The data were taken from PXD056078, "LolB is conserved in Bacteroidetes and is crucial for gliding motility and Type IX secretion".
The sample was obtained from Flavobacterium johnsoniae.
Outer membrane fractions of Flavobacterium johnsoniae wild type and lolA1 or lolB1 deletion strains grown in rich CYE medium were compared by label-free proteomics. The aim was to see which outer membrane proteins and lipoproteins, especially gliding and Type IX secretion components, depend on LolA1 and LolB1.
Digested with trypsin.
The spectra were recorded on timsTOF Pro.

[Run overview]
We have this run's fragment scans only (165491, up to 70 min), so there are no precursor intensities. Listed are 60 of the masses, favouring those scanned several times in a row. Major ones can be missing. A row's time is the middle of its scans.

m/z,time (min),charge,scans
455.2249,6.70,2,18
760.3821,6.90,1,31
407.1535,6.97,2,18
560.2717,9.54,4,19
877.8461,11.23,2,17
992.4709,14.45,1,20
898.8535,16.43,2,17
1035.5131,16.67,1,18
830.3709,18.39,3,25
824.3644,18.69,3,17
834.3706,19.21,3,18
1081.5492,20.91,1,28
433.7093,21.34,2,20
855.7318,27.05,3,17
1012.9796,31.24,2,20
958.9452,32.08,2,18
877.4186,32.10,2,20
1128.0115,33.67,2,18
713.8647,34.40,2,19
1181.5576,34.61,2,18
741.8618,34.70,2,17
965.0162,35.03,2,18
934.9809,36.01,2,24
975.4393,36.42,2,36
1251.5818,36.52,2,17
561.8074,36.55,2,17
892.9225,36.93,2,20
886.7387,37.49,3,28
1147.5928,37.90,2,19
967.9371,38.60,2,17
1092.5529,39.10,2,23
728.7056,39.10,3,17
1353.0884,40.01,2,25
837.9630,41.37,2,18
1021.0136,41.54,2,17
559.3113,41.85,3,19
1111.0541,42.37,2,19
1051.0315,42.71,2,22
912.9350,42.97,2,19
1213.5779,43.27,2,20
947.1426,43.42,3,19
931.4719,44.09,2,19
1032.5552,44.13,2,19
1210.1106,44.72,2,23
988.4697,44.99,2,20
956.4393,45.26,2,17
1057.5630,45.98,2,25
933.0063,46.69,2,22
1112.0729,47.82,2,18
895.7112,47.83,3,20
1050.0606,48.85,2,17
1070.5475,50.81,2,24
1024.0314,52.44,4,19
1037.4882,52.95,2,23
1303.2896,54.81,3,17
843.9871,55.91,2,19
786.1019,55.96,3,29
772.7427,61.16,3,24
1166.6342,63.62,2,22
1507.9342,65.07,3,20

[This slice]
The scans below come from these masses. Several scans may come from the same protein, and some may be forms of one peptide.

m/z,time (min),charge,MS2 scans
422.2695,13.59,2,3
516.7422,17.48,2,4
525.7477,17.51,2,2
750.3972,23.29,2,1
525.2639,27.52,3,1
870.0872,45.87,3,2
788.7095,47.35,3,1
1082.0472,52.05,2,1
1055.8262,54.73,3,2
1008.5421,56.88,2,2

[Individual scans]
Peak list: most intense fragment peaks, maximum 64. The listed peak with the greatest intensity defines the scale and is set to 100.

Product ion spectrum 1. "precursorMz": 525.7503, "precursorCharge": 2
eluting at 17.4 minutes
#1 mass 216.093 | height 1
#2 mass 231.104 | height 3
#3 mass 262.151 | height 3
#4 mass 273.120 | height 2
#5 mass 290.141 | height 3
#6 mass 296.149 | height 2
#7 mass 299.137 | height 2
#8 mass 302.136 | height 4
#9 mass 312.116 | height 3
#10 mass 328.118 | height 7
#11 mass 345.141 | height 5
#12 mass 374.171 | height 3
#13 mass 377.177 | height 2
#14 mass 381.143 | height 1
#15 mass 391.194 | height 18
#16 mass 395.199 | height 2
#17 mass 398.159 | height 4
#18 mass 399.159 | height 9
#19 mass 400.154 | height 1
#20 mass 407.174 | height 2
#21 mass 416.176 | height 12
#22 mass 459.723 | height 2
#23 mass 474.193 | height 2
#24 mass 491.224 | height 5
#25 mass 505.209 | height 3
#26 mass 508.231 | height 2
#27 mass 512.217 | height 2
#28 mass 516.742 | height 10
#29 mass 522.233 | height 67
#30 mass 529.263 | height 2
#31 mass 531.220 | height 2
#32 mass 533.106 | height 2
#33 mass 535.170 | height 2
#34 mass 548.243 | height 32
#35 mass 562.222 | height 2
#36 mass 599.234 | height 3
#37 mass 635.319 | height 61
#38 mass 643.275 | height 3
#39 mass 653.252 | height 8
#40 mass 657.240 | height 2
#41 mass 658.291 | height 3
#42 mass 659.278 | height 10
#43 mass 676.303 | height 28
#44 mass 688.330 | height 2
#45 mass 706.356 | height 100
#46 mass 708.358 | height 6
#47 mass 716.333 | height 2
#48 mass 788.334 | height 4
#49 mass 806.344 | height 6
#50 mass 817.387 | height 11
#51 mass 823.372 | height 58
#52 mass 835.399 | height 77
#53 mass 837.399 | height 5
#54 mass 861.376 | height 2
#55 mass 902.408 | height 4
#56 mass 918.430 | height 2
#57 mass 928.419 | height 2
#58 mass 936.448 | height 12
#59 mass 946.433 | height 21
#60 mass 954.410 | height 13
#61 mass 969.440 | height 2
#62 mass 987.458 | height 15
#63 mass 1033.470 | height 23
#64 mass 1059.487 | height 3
Sequences that fit:
  NTEAIMTDR (99%)
Labelled peaks: 273.120 = y(2)-NH3+ | 302.136 = internal TEA | 328.118 = b(3)-NH3+ | 345.141 = b(3)+ | 374.171 = y(3)-NH3+ | 391.194 = y(3)+ | 416.176 = b(4)+ | 459.723 = y(8)-H2O++ | 505.209 = y(4)-NH3+ | 516.742 = prec-H2O++ | 522.233 = y(4)+ | 529.263 = b(5)+ | 635.319 = y(5)+ | 643.275 = b(6)-NH3+ | 706.356 = y(6)+ | 817.387 = y(7)-H2O+ | 835.399 = y(7)+ | 918.430 = y(8)-H2O+ | 936.448 = y(8)+

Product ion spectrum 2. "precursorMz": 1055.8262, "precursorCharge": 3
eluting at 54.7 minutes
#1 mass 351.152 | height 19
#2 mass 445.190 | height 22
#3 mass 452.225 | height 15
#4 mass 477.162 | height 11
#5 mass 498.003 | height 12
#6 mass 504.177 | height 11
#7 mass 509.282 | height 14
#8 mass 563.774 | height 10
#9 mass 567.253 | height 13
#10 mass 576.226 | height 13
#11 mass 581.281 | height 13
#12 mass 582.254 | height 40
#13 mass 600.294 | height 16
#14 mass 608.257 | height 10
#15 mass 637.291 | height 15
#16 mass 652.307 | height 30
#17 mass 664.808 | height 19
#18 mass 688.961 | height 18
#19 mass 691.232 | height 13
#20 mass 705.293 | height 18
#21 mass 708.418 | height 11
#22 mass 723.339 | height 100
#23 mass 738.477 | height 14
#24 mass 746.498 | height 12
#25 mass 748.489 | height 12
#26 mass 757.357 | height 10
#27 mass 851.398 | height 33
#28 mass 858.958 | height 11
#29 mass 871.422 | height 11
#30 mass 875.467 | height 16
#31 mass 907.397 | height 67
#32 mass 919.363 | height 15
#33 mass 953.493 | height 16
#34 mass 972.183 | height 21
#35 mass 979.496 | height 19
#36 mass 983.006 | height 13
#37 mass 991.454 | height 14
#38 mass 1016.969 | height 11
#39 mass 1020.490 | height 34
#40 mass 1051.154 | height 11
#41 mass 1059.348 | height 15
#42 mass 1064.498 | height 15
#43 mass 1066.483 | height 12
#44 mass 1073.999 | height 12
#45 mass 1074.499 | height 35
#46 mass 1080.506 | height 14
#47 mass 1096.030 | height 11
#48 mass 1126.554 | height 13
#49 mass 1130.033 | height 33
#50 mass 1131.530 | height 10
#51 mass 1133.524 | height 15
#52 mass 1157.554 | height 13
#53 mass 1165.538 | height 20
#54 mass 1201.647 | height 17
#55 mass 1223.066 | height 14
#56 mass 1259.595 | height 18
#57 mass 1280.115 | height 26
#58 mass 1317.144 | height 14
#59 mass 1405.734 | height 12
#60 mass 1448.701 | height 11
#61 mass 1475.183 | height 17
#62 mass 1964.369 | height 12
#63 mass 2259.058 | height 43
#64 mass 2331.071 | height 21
Sequences that fit:
  SIEDYDLAINQSVVYEEAFQQAAENYR (90%)
Labelled peaks: 445.190 = b(4)+ | 452.225 = y(3)+ | 563.774 = y(9)++ | 608.257 = b(5)+ | 652.307 = y(5)+ | 723.339 = y(6)+ | 851.398 = y(7)+ | 907.397 = b(8)+ | 1020.490 = b(9)+ | 1064.498 = y(18)-H2O++ | 1130.033 = y(19)++ | 1165.538 = y(20)++ | 1448.701 = b(13)+ | 2259.058 = y(19)+

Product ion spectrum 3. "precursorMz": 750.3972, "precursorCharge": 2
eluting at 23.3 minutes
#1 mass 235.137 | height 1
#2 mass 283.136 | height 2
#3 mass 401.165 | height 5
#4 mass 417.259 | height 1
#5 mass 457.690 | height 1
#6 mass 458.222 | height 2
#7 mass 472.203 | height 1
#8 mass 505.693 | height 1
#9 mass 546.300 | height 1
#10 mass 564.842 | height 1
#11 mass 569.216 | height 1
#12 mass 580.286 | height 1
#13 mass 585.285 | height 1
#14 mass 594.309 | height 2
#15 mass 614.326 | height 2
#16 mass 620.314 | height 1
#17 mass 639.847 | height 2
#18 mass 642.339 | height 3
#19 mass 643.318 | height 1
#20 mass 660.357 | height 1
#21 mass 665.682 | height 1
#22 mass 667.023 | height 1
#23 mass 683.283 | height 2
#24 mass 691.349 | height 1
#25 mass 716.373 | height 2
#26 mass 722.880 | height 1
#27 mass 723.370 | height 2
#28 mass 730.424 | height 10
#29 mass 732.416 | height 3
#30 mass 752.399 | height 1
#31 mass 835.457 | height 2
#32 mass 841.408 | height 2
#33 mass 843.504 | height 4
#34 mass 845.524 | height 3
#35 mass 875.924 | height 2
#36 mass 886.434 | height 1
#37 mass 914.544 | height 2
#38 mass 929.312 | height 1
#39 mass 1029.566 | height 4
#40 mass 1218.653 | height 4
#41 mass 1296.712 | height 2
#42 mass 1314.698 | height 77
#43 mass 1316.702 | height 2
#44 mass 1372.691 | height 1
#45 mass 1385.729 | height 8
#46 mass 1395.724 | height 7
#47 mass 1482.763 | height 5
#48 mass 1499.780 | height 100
Sequences that fit:
  NAPTSDALALENRK (99%)
Labelled peaks: 283.136 = b(3)+ | 401.165 = internal PTSD | 417.259 = y(3)+ | 472.203 = internal PTSDA | 546.300 = y(4)+ | 569.216 = b(6)-NH3+ | 585.285 = internal PTSDAL | 730.424 = y(6)+ | 841.408 = b(9)+ | 843.504 = y(7)+ | 914.544 = y(8)+ | 1029.566 = y(9)+ | 1296.712 = y(12)-H2O+ | 1314.698 = y(12)+ | 1385.729 = y(13)+ | 1499.780 = prec+

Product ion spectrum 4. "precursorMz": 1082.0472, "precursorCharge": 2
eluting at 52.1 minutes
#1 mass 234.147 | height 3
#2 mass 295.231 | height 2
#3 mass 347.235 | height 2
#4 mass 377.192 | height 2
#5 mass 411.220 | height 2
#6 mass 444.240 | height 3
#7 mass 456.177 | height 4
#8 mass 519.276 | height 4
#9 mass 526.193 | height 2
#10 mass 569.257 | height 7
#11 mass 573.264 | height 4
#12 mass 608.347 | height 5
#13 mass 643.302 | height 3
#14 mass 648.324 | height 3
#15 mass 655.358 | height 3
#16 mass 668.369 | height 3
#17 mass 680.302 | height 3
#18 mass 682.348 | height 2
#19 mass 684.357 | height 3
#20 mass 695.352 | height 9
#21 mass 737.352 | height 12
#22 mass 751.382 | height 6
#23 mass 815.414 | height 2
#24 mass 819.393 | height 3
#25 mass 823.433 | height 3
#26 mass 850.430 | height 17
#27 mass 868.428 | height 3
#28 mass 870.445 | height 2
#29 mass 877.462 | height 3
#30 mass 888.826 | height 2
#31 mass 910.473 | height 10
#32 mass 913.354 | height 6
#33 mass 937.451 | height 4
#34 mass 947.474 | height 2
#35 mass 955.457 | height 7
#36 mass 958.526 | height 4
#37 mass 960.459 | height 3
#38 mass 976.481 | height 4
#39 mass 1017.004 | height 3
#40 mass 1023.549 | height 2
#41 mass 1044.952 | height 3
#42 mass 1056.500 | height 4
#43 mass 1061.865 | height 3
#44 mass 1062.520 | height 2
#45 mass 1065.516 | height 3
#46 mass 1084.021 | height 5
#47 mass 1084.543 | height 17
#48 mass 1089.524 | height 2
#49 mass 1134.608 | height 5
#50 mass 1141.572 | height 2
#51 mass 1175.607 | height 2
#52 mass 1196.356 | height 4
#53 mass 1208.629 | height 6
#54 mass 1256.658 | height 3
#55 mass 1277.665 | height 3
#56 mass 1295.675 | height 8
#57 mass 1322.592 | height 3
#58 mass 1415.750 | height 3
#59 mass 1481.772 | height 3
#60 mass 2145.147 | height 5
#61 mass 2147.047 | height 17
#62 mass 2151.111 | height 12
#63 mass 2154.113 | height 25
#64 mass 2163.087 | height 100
Sequences that fit:
  YYELLSVSGQLSQSFNLSK (99%)
Labelled peaks: 234.147 = y(2)+ | 347.235 = y(3)+ | 444.240 = y(4)-NH3+ | 456.177 = b(3)+ | 569.257 = b(4)+ | 608.347 = y(5)+ | 648.324 = y(12)++ | 682.348 = b(5)+ | 823.433 = y(7)+ | 850.430 = b(7)-H2O+ | 868.428 = b(7)+ | 910.473 = y(8)+ | 937.451 = b(8)-H2O+ | 1023.549 = y(9)+ | 1208.629 = y(11)+ | 1277.665 = y(12)-H2O+ | 1295.675 = y(12)+ | 1481.772 = y(14)+

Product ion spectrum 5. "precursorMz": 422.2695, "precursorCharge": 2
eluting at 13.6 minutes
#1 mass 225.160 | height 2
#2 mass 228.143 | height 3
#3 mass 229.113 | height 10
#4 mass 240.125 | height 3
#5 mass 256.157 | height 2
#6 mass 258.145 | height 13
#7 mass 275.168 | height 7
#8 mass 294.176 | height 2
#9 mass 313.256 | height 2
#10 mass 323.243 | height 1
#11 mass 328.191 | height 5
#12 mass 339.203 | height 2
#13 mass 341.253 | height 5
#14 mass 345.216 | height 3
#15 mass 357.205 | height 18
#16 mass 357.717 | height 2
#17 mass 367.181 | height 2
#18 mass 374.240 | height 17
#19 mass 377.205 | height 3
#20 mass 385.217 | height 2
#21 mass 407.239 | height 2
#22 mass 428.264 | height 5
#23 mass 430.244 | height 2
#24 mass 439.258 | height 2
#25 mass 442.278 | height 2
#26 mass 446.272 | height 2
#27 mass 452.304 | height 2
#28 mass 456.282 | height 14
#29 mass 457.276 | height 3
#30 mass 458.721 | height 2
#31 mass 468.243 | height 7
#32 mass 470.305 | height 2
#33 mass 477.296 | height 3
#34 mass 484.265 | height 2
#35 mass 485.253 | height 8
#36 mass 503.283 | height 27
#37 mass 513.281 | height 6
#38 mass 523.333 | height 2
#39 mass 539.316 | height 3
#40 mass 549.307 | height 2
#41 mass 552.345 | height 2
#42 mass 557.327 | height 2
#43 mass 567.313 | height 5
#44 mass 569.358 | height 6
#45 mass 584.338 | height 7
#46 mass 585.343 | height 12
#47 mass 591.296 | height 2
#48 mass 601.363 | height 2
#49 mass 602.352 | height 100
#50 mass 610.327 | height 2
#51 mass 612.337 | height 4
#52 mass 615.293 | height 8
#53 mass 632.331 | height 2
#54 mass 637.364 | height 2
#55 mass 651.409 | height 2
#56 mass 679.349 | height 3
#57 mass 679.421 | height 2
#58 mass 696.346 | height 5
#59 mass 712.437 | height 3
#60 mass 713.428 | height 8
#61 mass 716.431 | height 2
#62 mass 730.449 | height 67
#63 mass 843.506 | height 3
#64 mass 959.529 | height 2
Sequences that fit:
  IKVEVQK (95%)
Labelled peaks: 225.160 = b(2)-NH3+ | 258.145 = y(2)-NH3+ | 275.168 = y(2)+ | 313.256 = a(3)+ | 323.243 = b(3)-H2O+ | 341.253 = b(3)+ | 374.240 = y(3)+ | 456.282 = internal KVEV | 470.305 = b(4)+ | 503.283 = y(4)+ | 552.345 = b(5)-NH3+ | 569.358 = b(5)+ | 584.338 = y(5)-H2O+ | 602.352 = y(5)+ | 679.421 = b(6)-H2O+ | 712.437 = y(6)-H2O+ | 713.428 = y(6)-NH3+ | 730.449 = y(6)+

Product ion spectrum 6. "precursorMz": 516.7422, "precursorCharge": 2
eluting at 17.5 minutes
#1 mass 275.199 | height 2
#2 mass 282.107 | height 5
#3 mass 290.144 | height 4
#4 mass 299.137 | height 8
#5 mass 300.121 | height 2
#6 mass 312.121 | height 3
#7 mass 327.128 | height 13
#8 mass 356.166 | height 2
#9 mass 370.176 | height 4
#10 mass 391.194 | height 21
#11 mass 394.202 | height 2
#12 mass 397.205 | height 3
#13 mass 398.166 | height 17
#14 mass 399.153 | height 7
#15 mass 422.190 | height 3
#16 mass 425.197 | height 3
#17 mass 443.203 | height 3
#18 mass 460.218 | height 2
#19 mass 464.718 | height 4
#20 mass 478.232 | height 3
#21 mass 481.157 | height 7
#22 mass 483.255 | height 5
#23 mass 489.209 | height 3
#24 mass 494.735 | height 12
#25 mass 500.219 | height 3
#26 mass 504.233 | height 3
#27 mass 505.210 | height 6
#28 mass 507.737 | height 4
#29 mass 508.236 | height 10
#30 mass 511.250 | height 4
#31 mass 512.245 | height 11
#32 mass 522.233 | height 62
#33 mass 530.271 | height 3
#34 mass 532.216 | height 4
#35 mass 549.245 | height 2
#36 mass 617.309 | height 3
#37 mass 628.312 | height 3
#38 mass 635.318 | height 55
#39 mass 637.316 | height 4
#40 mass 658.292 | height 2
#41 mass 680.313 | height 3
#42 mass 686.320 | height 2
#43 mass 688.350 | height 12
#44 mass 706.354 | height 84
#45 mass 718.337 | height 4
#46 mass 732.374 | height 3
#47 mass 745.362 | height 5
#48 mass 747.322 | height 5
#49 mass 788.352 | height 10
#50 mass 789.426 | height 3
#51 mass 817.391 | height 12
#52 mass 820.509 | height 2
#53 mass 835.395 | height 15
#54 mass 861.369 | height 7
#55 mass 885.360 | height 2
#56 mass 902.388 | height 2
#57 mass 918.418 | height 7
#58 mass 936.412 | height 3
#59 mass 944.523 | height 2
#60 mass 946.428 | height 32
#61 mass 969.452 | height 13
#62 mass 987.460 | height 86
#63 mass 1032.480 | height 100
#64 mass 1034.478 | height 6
Relative to scan 1, this peptide measures about 18.02 Da lighter. Recurring here: scan 1's y(3)+, y(4)+, y(5)+, y(6)+ and y(7)+. Shifted by that mass: scan 1's b(3)+ to 327.128, b(4)+ to 398.166, b(5)+ to 511.250.
Sequences that fit:
  NT(-h2o)EAIMTDR (85%)
Labelled peaks: 290.144 = y(2)+ | 299.137 = a(3)+ | 327.128 = b(3)+ | 391.194 = y(3)+ | 397.205 = internal T(-h2o)EAI | 398.166 = b(4)+ | 483.255 = a(5)+ | 505.210 = y(4)-NH3+ | 507.737 = prec-H2O++ | 511.250 = b(5)+ | 522.233 = y(4)+ | 617.309 = y(5)-H2O+ | 635.318 = y(5)+ | 688.350 = y(6)-H2O+ | 706.354 = y(6)+ | 817.391 = y(7)-H2O+ | 835.395 = y(7)+ | 1032.480 = prec+

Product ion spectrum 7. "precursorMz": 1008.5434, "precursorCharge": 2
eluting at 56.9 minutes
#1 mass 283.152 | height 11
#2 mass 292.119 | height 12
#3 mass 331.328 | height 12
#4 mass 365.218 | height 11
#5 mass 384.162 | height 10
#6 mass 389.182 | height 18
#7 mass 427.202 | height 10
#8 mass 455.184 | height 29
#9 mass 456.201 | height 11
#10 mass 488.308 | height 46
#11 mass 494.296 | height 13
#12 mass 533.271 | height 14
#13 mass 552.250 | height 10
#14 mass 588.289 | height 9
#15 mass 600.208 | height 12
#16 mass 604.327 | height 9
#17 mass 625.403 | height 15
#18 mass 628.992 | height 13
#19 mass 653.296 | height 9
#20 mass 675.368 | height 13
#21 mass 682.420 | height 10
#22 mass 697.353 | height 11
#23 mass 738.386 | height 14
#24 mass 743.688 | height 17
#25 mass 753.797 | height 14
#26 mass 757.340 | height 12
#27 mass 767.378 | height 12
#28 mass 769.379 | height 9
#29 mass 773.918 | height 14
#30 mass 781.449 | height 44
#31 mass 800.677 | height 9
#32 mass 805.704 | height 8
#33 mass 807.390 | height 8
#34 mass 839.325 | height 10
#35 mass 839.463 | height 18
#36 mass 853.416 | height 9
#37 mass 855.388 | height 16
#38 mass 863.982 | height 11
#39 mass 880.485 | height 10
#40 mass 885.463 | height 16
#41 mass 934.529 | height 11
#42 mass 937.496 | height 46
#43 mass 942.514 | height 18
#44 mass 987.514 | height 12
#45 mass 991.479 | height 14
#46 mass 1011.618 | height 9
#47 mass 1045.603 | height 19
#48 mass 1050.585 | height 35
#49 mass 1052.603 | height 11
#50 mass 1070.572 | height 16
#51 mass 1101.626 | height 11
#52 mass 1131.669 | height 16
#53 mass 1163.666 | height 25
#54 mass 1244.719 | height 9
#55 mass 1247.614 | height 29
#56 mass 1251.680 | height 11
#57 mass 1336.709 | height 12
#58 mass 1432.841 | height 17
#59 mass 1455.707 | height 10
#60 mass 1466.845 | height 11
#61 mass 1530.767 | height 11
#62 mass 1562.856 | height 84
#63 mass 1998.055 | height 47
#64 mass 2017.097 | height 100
Sequences that fit:
  AGYYPTLSLLGGYTALDLK (45%)
  AGYYPTISLLGGYTALDLK (45%)
The I/L forms fit the peaks equally well.
Labelled peaks (first sequence): 427.202 = a(4)+ | 455.184 = b(4)+ | 488.308 = y(4)+ | 552.250 = b(5)+ | 653.296 = b(6)+ | 781.449 = y(15)++ | 853.416 = b(8)+ | 880.485 = y(8)+ | 937.496 = y(9)+ | 1050.585 = y(10)+ | 1163.666 = y(11)+

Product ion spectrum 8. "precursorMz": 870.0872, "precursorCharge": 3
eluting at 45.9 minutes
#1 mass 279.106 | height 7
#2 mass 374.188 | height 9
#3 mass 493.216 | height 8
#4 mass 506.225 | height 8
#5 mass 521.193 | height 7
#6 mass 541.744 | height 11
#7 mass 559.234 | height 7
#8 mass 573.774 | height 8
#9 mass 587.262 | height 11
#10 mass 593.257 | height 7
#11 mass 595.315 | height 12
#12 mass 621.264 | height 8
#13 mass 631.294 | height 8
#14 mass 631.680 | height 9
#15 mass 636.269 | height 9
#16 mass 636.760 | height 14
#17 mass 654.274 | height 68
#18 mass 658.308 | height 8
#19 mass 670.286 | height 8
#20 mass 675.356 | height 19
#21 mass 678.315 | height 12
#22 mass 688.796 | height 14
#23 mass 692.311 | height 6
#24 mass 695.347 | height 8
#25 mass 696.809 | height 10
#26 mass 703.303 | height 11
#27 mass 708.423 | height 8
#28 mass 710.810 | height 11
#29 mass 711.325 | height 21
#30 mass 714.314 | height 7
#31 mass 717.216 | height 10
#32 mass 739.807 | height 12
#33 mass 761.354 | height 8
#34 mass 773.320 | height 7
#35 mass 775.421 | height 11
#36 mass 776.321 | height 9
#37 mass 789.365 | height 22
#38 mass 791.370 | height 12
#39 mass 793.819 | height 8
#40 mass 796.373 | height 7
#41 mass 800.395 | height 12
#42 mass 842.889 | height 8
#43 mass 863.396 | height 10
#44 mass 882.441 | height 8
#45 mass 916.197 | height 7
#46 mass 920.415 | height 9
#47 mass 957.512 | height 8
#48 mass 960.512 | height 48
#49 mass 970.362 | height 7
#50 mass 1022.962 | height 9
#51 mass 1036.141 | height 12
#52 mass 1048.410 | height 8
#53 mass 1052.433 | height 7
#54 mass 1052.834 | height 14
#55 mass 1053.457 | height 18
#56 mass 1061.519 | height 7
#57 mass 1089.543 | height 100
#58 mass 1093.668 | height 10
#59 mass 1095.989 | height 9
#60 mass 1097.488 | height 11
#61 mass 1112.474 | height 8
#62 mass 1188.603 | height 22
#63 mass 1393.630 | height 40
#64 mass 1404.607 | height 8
Sequences that fit:
  DKFDN(deam)GLADTNDLVEADVEQLSAK (85%)
Labelled peaks: 506.225 = b(4)+ | 654.274 = b(12)++ | 675.356 = y(6)+ | 710.810 = b(13)++ | 791.370 = b(7)+ | 960.512 = y(9)+ | 1022.962 = b(19)-H2O++ | 1089.543 = y(10)+ | 1095.989 = b(20)++ | 1188.603 = y(11)+

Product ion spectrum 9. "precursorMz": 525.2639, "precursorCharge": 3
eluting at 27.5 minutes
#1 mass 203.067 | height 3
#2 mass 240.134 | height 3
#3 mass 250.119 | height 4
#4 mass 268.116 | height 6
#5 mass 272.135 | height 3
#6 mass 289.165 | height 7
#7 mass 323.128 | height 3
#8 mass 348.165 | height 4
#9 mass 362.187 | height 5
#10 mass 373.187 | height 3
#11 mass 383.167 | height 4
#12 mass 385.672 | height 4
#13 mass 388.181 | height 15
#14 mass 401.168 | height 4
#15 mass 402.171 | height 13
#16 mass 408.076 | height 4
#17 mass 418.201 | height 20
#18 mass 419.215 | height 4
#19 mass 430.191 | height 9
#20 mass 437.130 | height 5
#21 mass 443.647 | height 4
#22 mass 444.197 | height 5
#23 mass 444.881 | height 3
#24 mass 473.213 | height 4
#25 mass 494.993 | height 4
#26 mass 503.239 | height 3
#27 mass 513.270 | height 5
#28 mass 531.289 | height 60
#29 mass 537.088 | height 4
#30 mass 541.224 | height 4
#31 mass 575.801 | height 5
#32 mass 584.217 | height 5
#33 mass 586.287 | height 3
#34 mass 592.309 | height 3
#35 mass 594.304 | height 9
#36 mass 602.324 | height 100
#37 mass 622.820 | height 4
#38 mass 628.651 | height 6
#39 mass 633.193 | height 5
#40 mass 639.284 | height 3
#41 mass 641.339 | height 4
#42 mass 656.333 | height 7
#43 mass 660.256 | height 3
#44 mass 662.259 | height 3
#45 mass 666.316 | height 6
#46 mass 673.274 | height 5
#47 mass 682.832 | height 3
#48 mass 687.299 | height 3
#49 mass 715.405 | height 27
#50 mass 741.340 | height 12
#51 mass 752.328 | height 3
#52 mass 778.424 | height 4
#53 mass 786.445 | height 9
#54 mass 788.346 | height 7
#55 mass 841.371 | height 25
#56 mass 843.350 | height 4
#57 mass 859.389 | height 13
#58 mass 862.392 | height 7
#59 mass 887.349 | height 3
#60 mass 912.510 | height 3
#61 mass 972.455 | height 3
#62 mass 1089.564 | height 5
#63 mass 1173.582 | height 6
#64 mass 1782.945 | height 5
Sequences that fit:
  TTNAPTSDALALENR (99%)
Labelled peaks: 203.067 = internal SD | 272.135 = y(2)-NH3+ | 289.165 = y(2)+ | 388.181 = b(4)+ | 401.168 = internal PTSD | 418.201 = y(3)+ | 513.270 = y(4)-H2O+ | 531.289 = y(4)+ | 586.287 = b(6)+ | 602.324 = y(5)+ | 715.405 = y(6)+ | 786.445 = y(7)+ | 788.346 = b(8)+ | 841.371 = b(9)-H2O+ | 859.389 = b(9)+ | 972.455 = b(10)+ | 1089.564 = y(10)+

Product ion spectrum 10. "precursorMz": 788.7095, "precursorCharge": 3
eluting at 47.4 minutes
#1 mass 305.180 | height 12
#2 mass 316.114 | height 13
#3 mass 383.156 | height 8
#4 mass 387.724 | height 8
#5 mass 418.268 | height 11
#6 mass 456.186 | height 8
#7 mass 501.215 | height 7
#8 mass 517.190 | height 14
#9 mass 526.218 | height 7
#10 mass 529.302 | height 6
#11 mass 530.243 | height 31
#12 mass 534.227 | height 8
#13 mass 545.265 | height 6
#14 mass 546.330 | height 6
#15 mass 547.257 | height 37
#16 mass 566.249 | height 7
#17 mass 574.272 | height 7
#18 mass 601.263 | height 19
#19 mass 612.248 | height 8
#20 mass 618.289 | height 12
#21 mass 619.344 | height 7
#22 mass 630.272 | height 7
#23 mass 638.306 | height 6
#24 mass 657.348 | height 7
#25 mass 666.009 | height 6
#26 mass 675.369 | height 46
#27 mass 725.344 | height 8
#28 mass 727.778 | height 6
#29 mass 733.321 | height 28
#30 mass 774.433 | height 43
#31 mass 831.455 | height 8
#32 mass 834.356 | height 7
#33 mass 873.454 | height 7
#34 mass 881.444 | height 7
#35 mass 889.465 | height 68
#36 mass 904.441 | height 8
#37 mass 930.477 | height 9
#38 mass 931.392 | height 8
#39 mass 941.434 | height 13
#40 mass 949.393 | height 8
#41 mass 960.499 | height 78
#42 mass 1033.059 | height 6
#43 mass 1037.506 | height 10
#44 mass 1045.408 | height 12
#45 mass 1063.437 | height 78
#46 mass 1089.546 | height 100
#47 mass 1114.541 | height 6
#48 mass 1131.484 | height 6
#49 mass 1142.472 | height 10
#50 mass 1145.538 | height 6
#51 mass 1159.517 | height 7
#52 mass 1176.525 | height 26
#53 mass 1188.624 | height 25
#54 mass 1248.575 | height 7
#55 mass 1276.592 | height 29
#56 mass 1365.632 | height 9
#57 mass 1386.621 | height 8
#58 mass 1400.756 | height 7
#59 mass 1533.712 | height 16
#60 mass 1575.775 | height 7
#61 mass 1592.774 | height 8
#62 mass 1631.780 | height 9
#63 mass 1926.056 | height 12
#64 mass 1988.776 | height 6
Against scan 8, this peptide measures about 244.13 Da lighter. Shared peaks include scan 8's y(6)+, y(9)+, y(10)+ and y(11)+.
Sequences that fit:
  FDNGLADTNDLVEADVEQLSAK (99%)
Labelled peaks: 305.180 = y(3)+ | 316.114 = internal EAD | 387.724 = y(7)++ | 418.268 = y(4)+ | 529.302 = y(5)-NH3+ | 545.265 = y(10)++ | 546.330 = y(5)+ | 547.257 = b(5)+ | 601.263 = b(6)-NH3+ | 618.289 = b(6)+ | 657.348 = y(6)-H2O+ | 675.369 = y(6)+ | 733.321 = b(7)+ | 774.433 = y(7)+ | 834.356 = b(8)+ | 889.465 = y(8)+ | 931.392 = b(9)-NH3+ | 960.499 = y(9)+ | 1045.408 = b(10)-H2O+ | 1063.437 = b(10)+ | 1089.546 = y(10)+ | 1176.525 = b(11)+ | 1188.624 = y(11)+ | 1386.621 = b(13)-H2O+ | 1631.780 = y(15)+

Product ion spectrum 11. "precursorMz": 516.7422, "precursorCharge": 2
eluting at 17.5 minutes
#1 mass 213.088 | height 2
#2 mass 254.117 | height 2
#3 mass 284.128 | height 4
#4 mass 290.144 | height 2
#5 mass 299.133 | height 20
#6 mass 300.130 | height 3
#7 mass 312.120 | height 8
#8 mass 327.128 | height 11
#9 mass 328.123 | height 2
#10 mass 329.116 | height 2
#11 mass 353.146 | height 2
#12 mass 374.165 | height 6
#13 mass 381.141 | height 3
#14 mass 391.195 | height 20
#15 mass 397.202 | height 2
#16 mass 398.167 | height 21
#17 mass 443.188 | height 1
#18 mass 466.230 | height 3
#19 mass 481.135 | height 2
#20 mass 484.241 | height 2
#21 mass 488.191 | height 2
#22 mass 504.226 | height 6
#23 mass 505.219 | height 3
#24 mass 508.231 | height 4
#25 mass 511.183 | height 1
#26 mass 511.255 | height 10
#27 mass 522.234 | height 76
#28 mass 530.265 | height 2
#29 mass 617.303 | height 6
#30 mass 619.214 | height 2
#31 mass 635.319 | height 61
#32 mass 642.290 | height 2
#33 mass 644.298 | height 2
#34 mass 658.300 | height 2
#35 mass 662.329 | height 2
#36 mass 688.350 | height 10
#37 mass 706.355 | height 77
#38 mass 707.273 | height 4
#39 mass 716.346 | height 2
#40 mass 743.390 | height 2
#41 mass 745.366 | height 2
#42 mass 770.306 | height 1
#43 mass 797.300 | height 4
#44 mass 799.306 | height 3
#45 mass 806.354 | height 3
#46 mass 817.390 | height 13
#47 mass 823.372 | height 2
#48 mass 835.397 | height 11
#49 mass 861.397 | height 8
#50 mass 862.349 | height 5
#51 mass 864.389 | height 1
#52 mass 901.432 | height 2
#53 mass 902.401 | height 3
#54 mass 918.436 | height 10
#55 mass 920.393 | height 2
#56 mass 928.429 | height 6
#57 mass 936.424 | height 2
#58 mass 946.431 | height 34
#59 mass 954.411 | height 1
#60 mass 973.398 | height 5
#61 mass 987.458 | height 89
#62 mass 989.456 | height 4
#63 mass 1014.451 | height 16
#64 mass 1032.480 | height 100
Same precursor as scan 6 and at about the same time. The peaks in common include scan 6's b(4)+, b(5)+, y(2)+, y(3)+, y(4)+, y(5)+, y(6)+ and y(7)+.
Sequences that fit:
  NT(-h2o)EAIMTDR (80%)
  NTE(-h2o)AIMTDR (5%)
The doubt is over which residue is modified.
Labelled peaks (first sequence): 213.088 = internal T(-h2o)E | 290.144 = y(2)+ | 299.133 = a(3)+ | 327.128 = b(3)+ | 374.165 = y(3)-NH3+ | 381.141 = b(4)-NH3+ | 391.195 = y(3)+ | 398.167 = b(4)+ | 504.226 = y(4)-H2O+ | 508.231 = prec-NH3++ | 511.255 = b(5)+ | 522.234 = y(4)+ | 617.303 = y(5)-H2O+ | 635.319 = y(5)+ | 642.290 = b(6)+ | 688.350 = y(6)-H2O+ | 706.355 = y(6)+ | 817.390 = y(7)-H2O+ | 835.397 = y(7)+ | 918.436 = y(8)+ | 1032.480 = prec+

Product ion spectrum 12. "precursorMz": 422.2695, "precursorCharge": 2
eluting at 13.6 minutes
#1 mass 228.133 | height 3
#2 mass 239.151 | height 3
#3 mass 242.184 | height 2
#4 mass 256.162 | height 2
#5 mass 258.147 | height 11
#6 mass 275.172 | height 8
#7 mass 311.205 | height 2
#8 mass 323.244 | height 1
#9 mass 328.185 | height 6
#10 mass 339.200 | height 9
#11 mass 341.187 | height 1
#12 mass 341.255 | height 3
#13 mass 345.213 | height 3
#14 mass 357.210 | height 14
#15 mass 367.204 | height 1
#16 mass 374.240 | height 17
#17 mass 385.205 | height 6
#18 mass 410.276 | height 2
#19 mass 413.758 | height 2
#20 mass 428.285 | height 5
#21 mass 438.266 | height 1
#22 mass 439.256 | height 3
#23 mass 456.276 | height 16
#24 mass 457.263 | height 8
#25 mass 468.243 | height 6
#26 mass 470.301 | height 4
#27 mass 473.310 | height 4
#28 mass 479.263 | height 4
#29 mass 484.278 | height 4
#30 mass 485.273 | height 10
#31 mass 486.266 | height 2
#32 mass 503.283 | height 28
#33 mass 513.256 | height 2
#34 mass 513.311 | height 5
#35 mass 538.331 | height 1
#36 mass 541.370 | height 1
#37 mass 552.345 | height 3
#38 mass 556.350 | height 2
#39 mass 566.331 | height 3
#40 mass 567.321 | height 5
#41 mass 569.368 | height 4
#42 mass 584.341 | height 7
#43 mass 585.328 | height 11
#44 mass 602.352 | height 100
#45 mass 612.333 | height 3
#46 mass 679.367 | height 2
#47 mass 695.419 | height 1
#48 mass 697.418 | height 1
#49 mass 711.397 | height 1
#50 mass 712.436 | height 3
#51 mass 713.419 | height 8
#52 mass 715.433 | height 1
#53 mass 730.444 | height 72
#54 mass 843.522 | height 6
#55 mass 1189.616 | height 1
The same precursor as scan 5 and at about the same time. Recurring here: scan 5's b(3)+, b(4)+, b(5)+, y(2)+, y(3)+, y(4)+, y(5)+ and y(6)+.
Sequences that fit:
  IKVEVQK (99%)
Labelled peaks: 228.133 = internal VQ | 242.184 = b(2)+ | 258.147 = y(2)-NH3+ | 275.172 = y(2)+ | 323.244 = b(3)-H2O+ | 328.185 = internal VEV | 341.255 = b(3)+ | 357.210 = y(3)-NH3+ | 374.240 = y(3)+ | 413.758 = prec-NH3++ | 470.301 = b(4)+ | 485.273 = y(4)-H2O+ | 503.283 = y(4)+ | 541.370 = a(5)+ | 552.345 = b(5)-NH3+ | 569.368 = b(5)+ | 584.341 = y(5)-H2O+ | 585.328 = y(5)-NH3+ | 602.352 = y(5)+ | 697.418 = b(6)+ | 712.436 = y(6)-H2O+ | 713.419 = y(6)-NH3+ | 730.444 = y(6)+

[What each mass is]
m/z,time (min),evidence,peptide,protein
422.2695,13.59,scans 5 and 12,IKVEVQK,Outer membrane protein TolC (A0A1M5JCZ8)
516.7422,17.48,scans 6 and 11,NT(-h2o)EAIMTDR,Outer membrane protein TolC (A0A1M5JCZ8)
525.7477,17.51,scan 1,NTEAIMTDR,Outer membrane protein TolC (A0A1M5JCZ8)
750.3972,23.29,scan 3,NAPTSDALALENRK,Outer membrane protein TolC (A0A1M5JCZ8)
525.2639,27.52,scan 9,TTNAPTSDALALENR,Outer membrane protein TolC (A0A1M5JCZ8)
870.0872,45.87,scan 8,DKFDN(deam)GLADTNDLVEADVEQLSAK,Outer membrane protein TolC (A0A1M5JCZ8)
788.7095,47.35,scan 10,FDNGLADTNDLVEADVEQLSAK,Outer membrane protein TolC (A0A1M5JCZ8)
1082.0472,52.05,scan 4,YYELLSVSGQLSQSFNLSK,Outer membrane protein TolC (A0A1M5JCZ8)
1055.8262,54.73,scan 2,SIEDYDLAINQSVVYEEAFQQAAENYR,Outer membrane protein TolC (A0A1M5JCZ8)
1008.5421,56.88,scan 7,AGYYPTLSLLGGYTALDLK (I or L uncertain),Outer membrane protein TolC (A0A1M5JCZ8)

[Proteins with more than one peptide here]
- Scans 1, 2, 3, 4, 5, 6, 7, 8, 9, 10, 11 and 12: 9 peptides of Outer membrane protein TolC (SAMN05444388_102476, A0A1M5JCZ8). These scans cover residues 242-257, 278-296, 337-379, 383-406 and 420-438 of its 439 residues.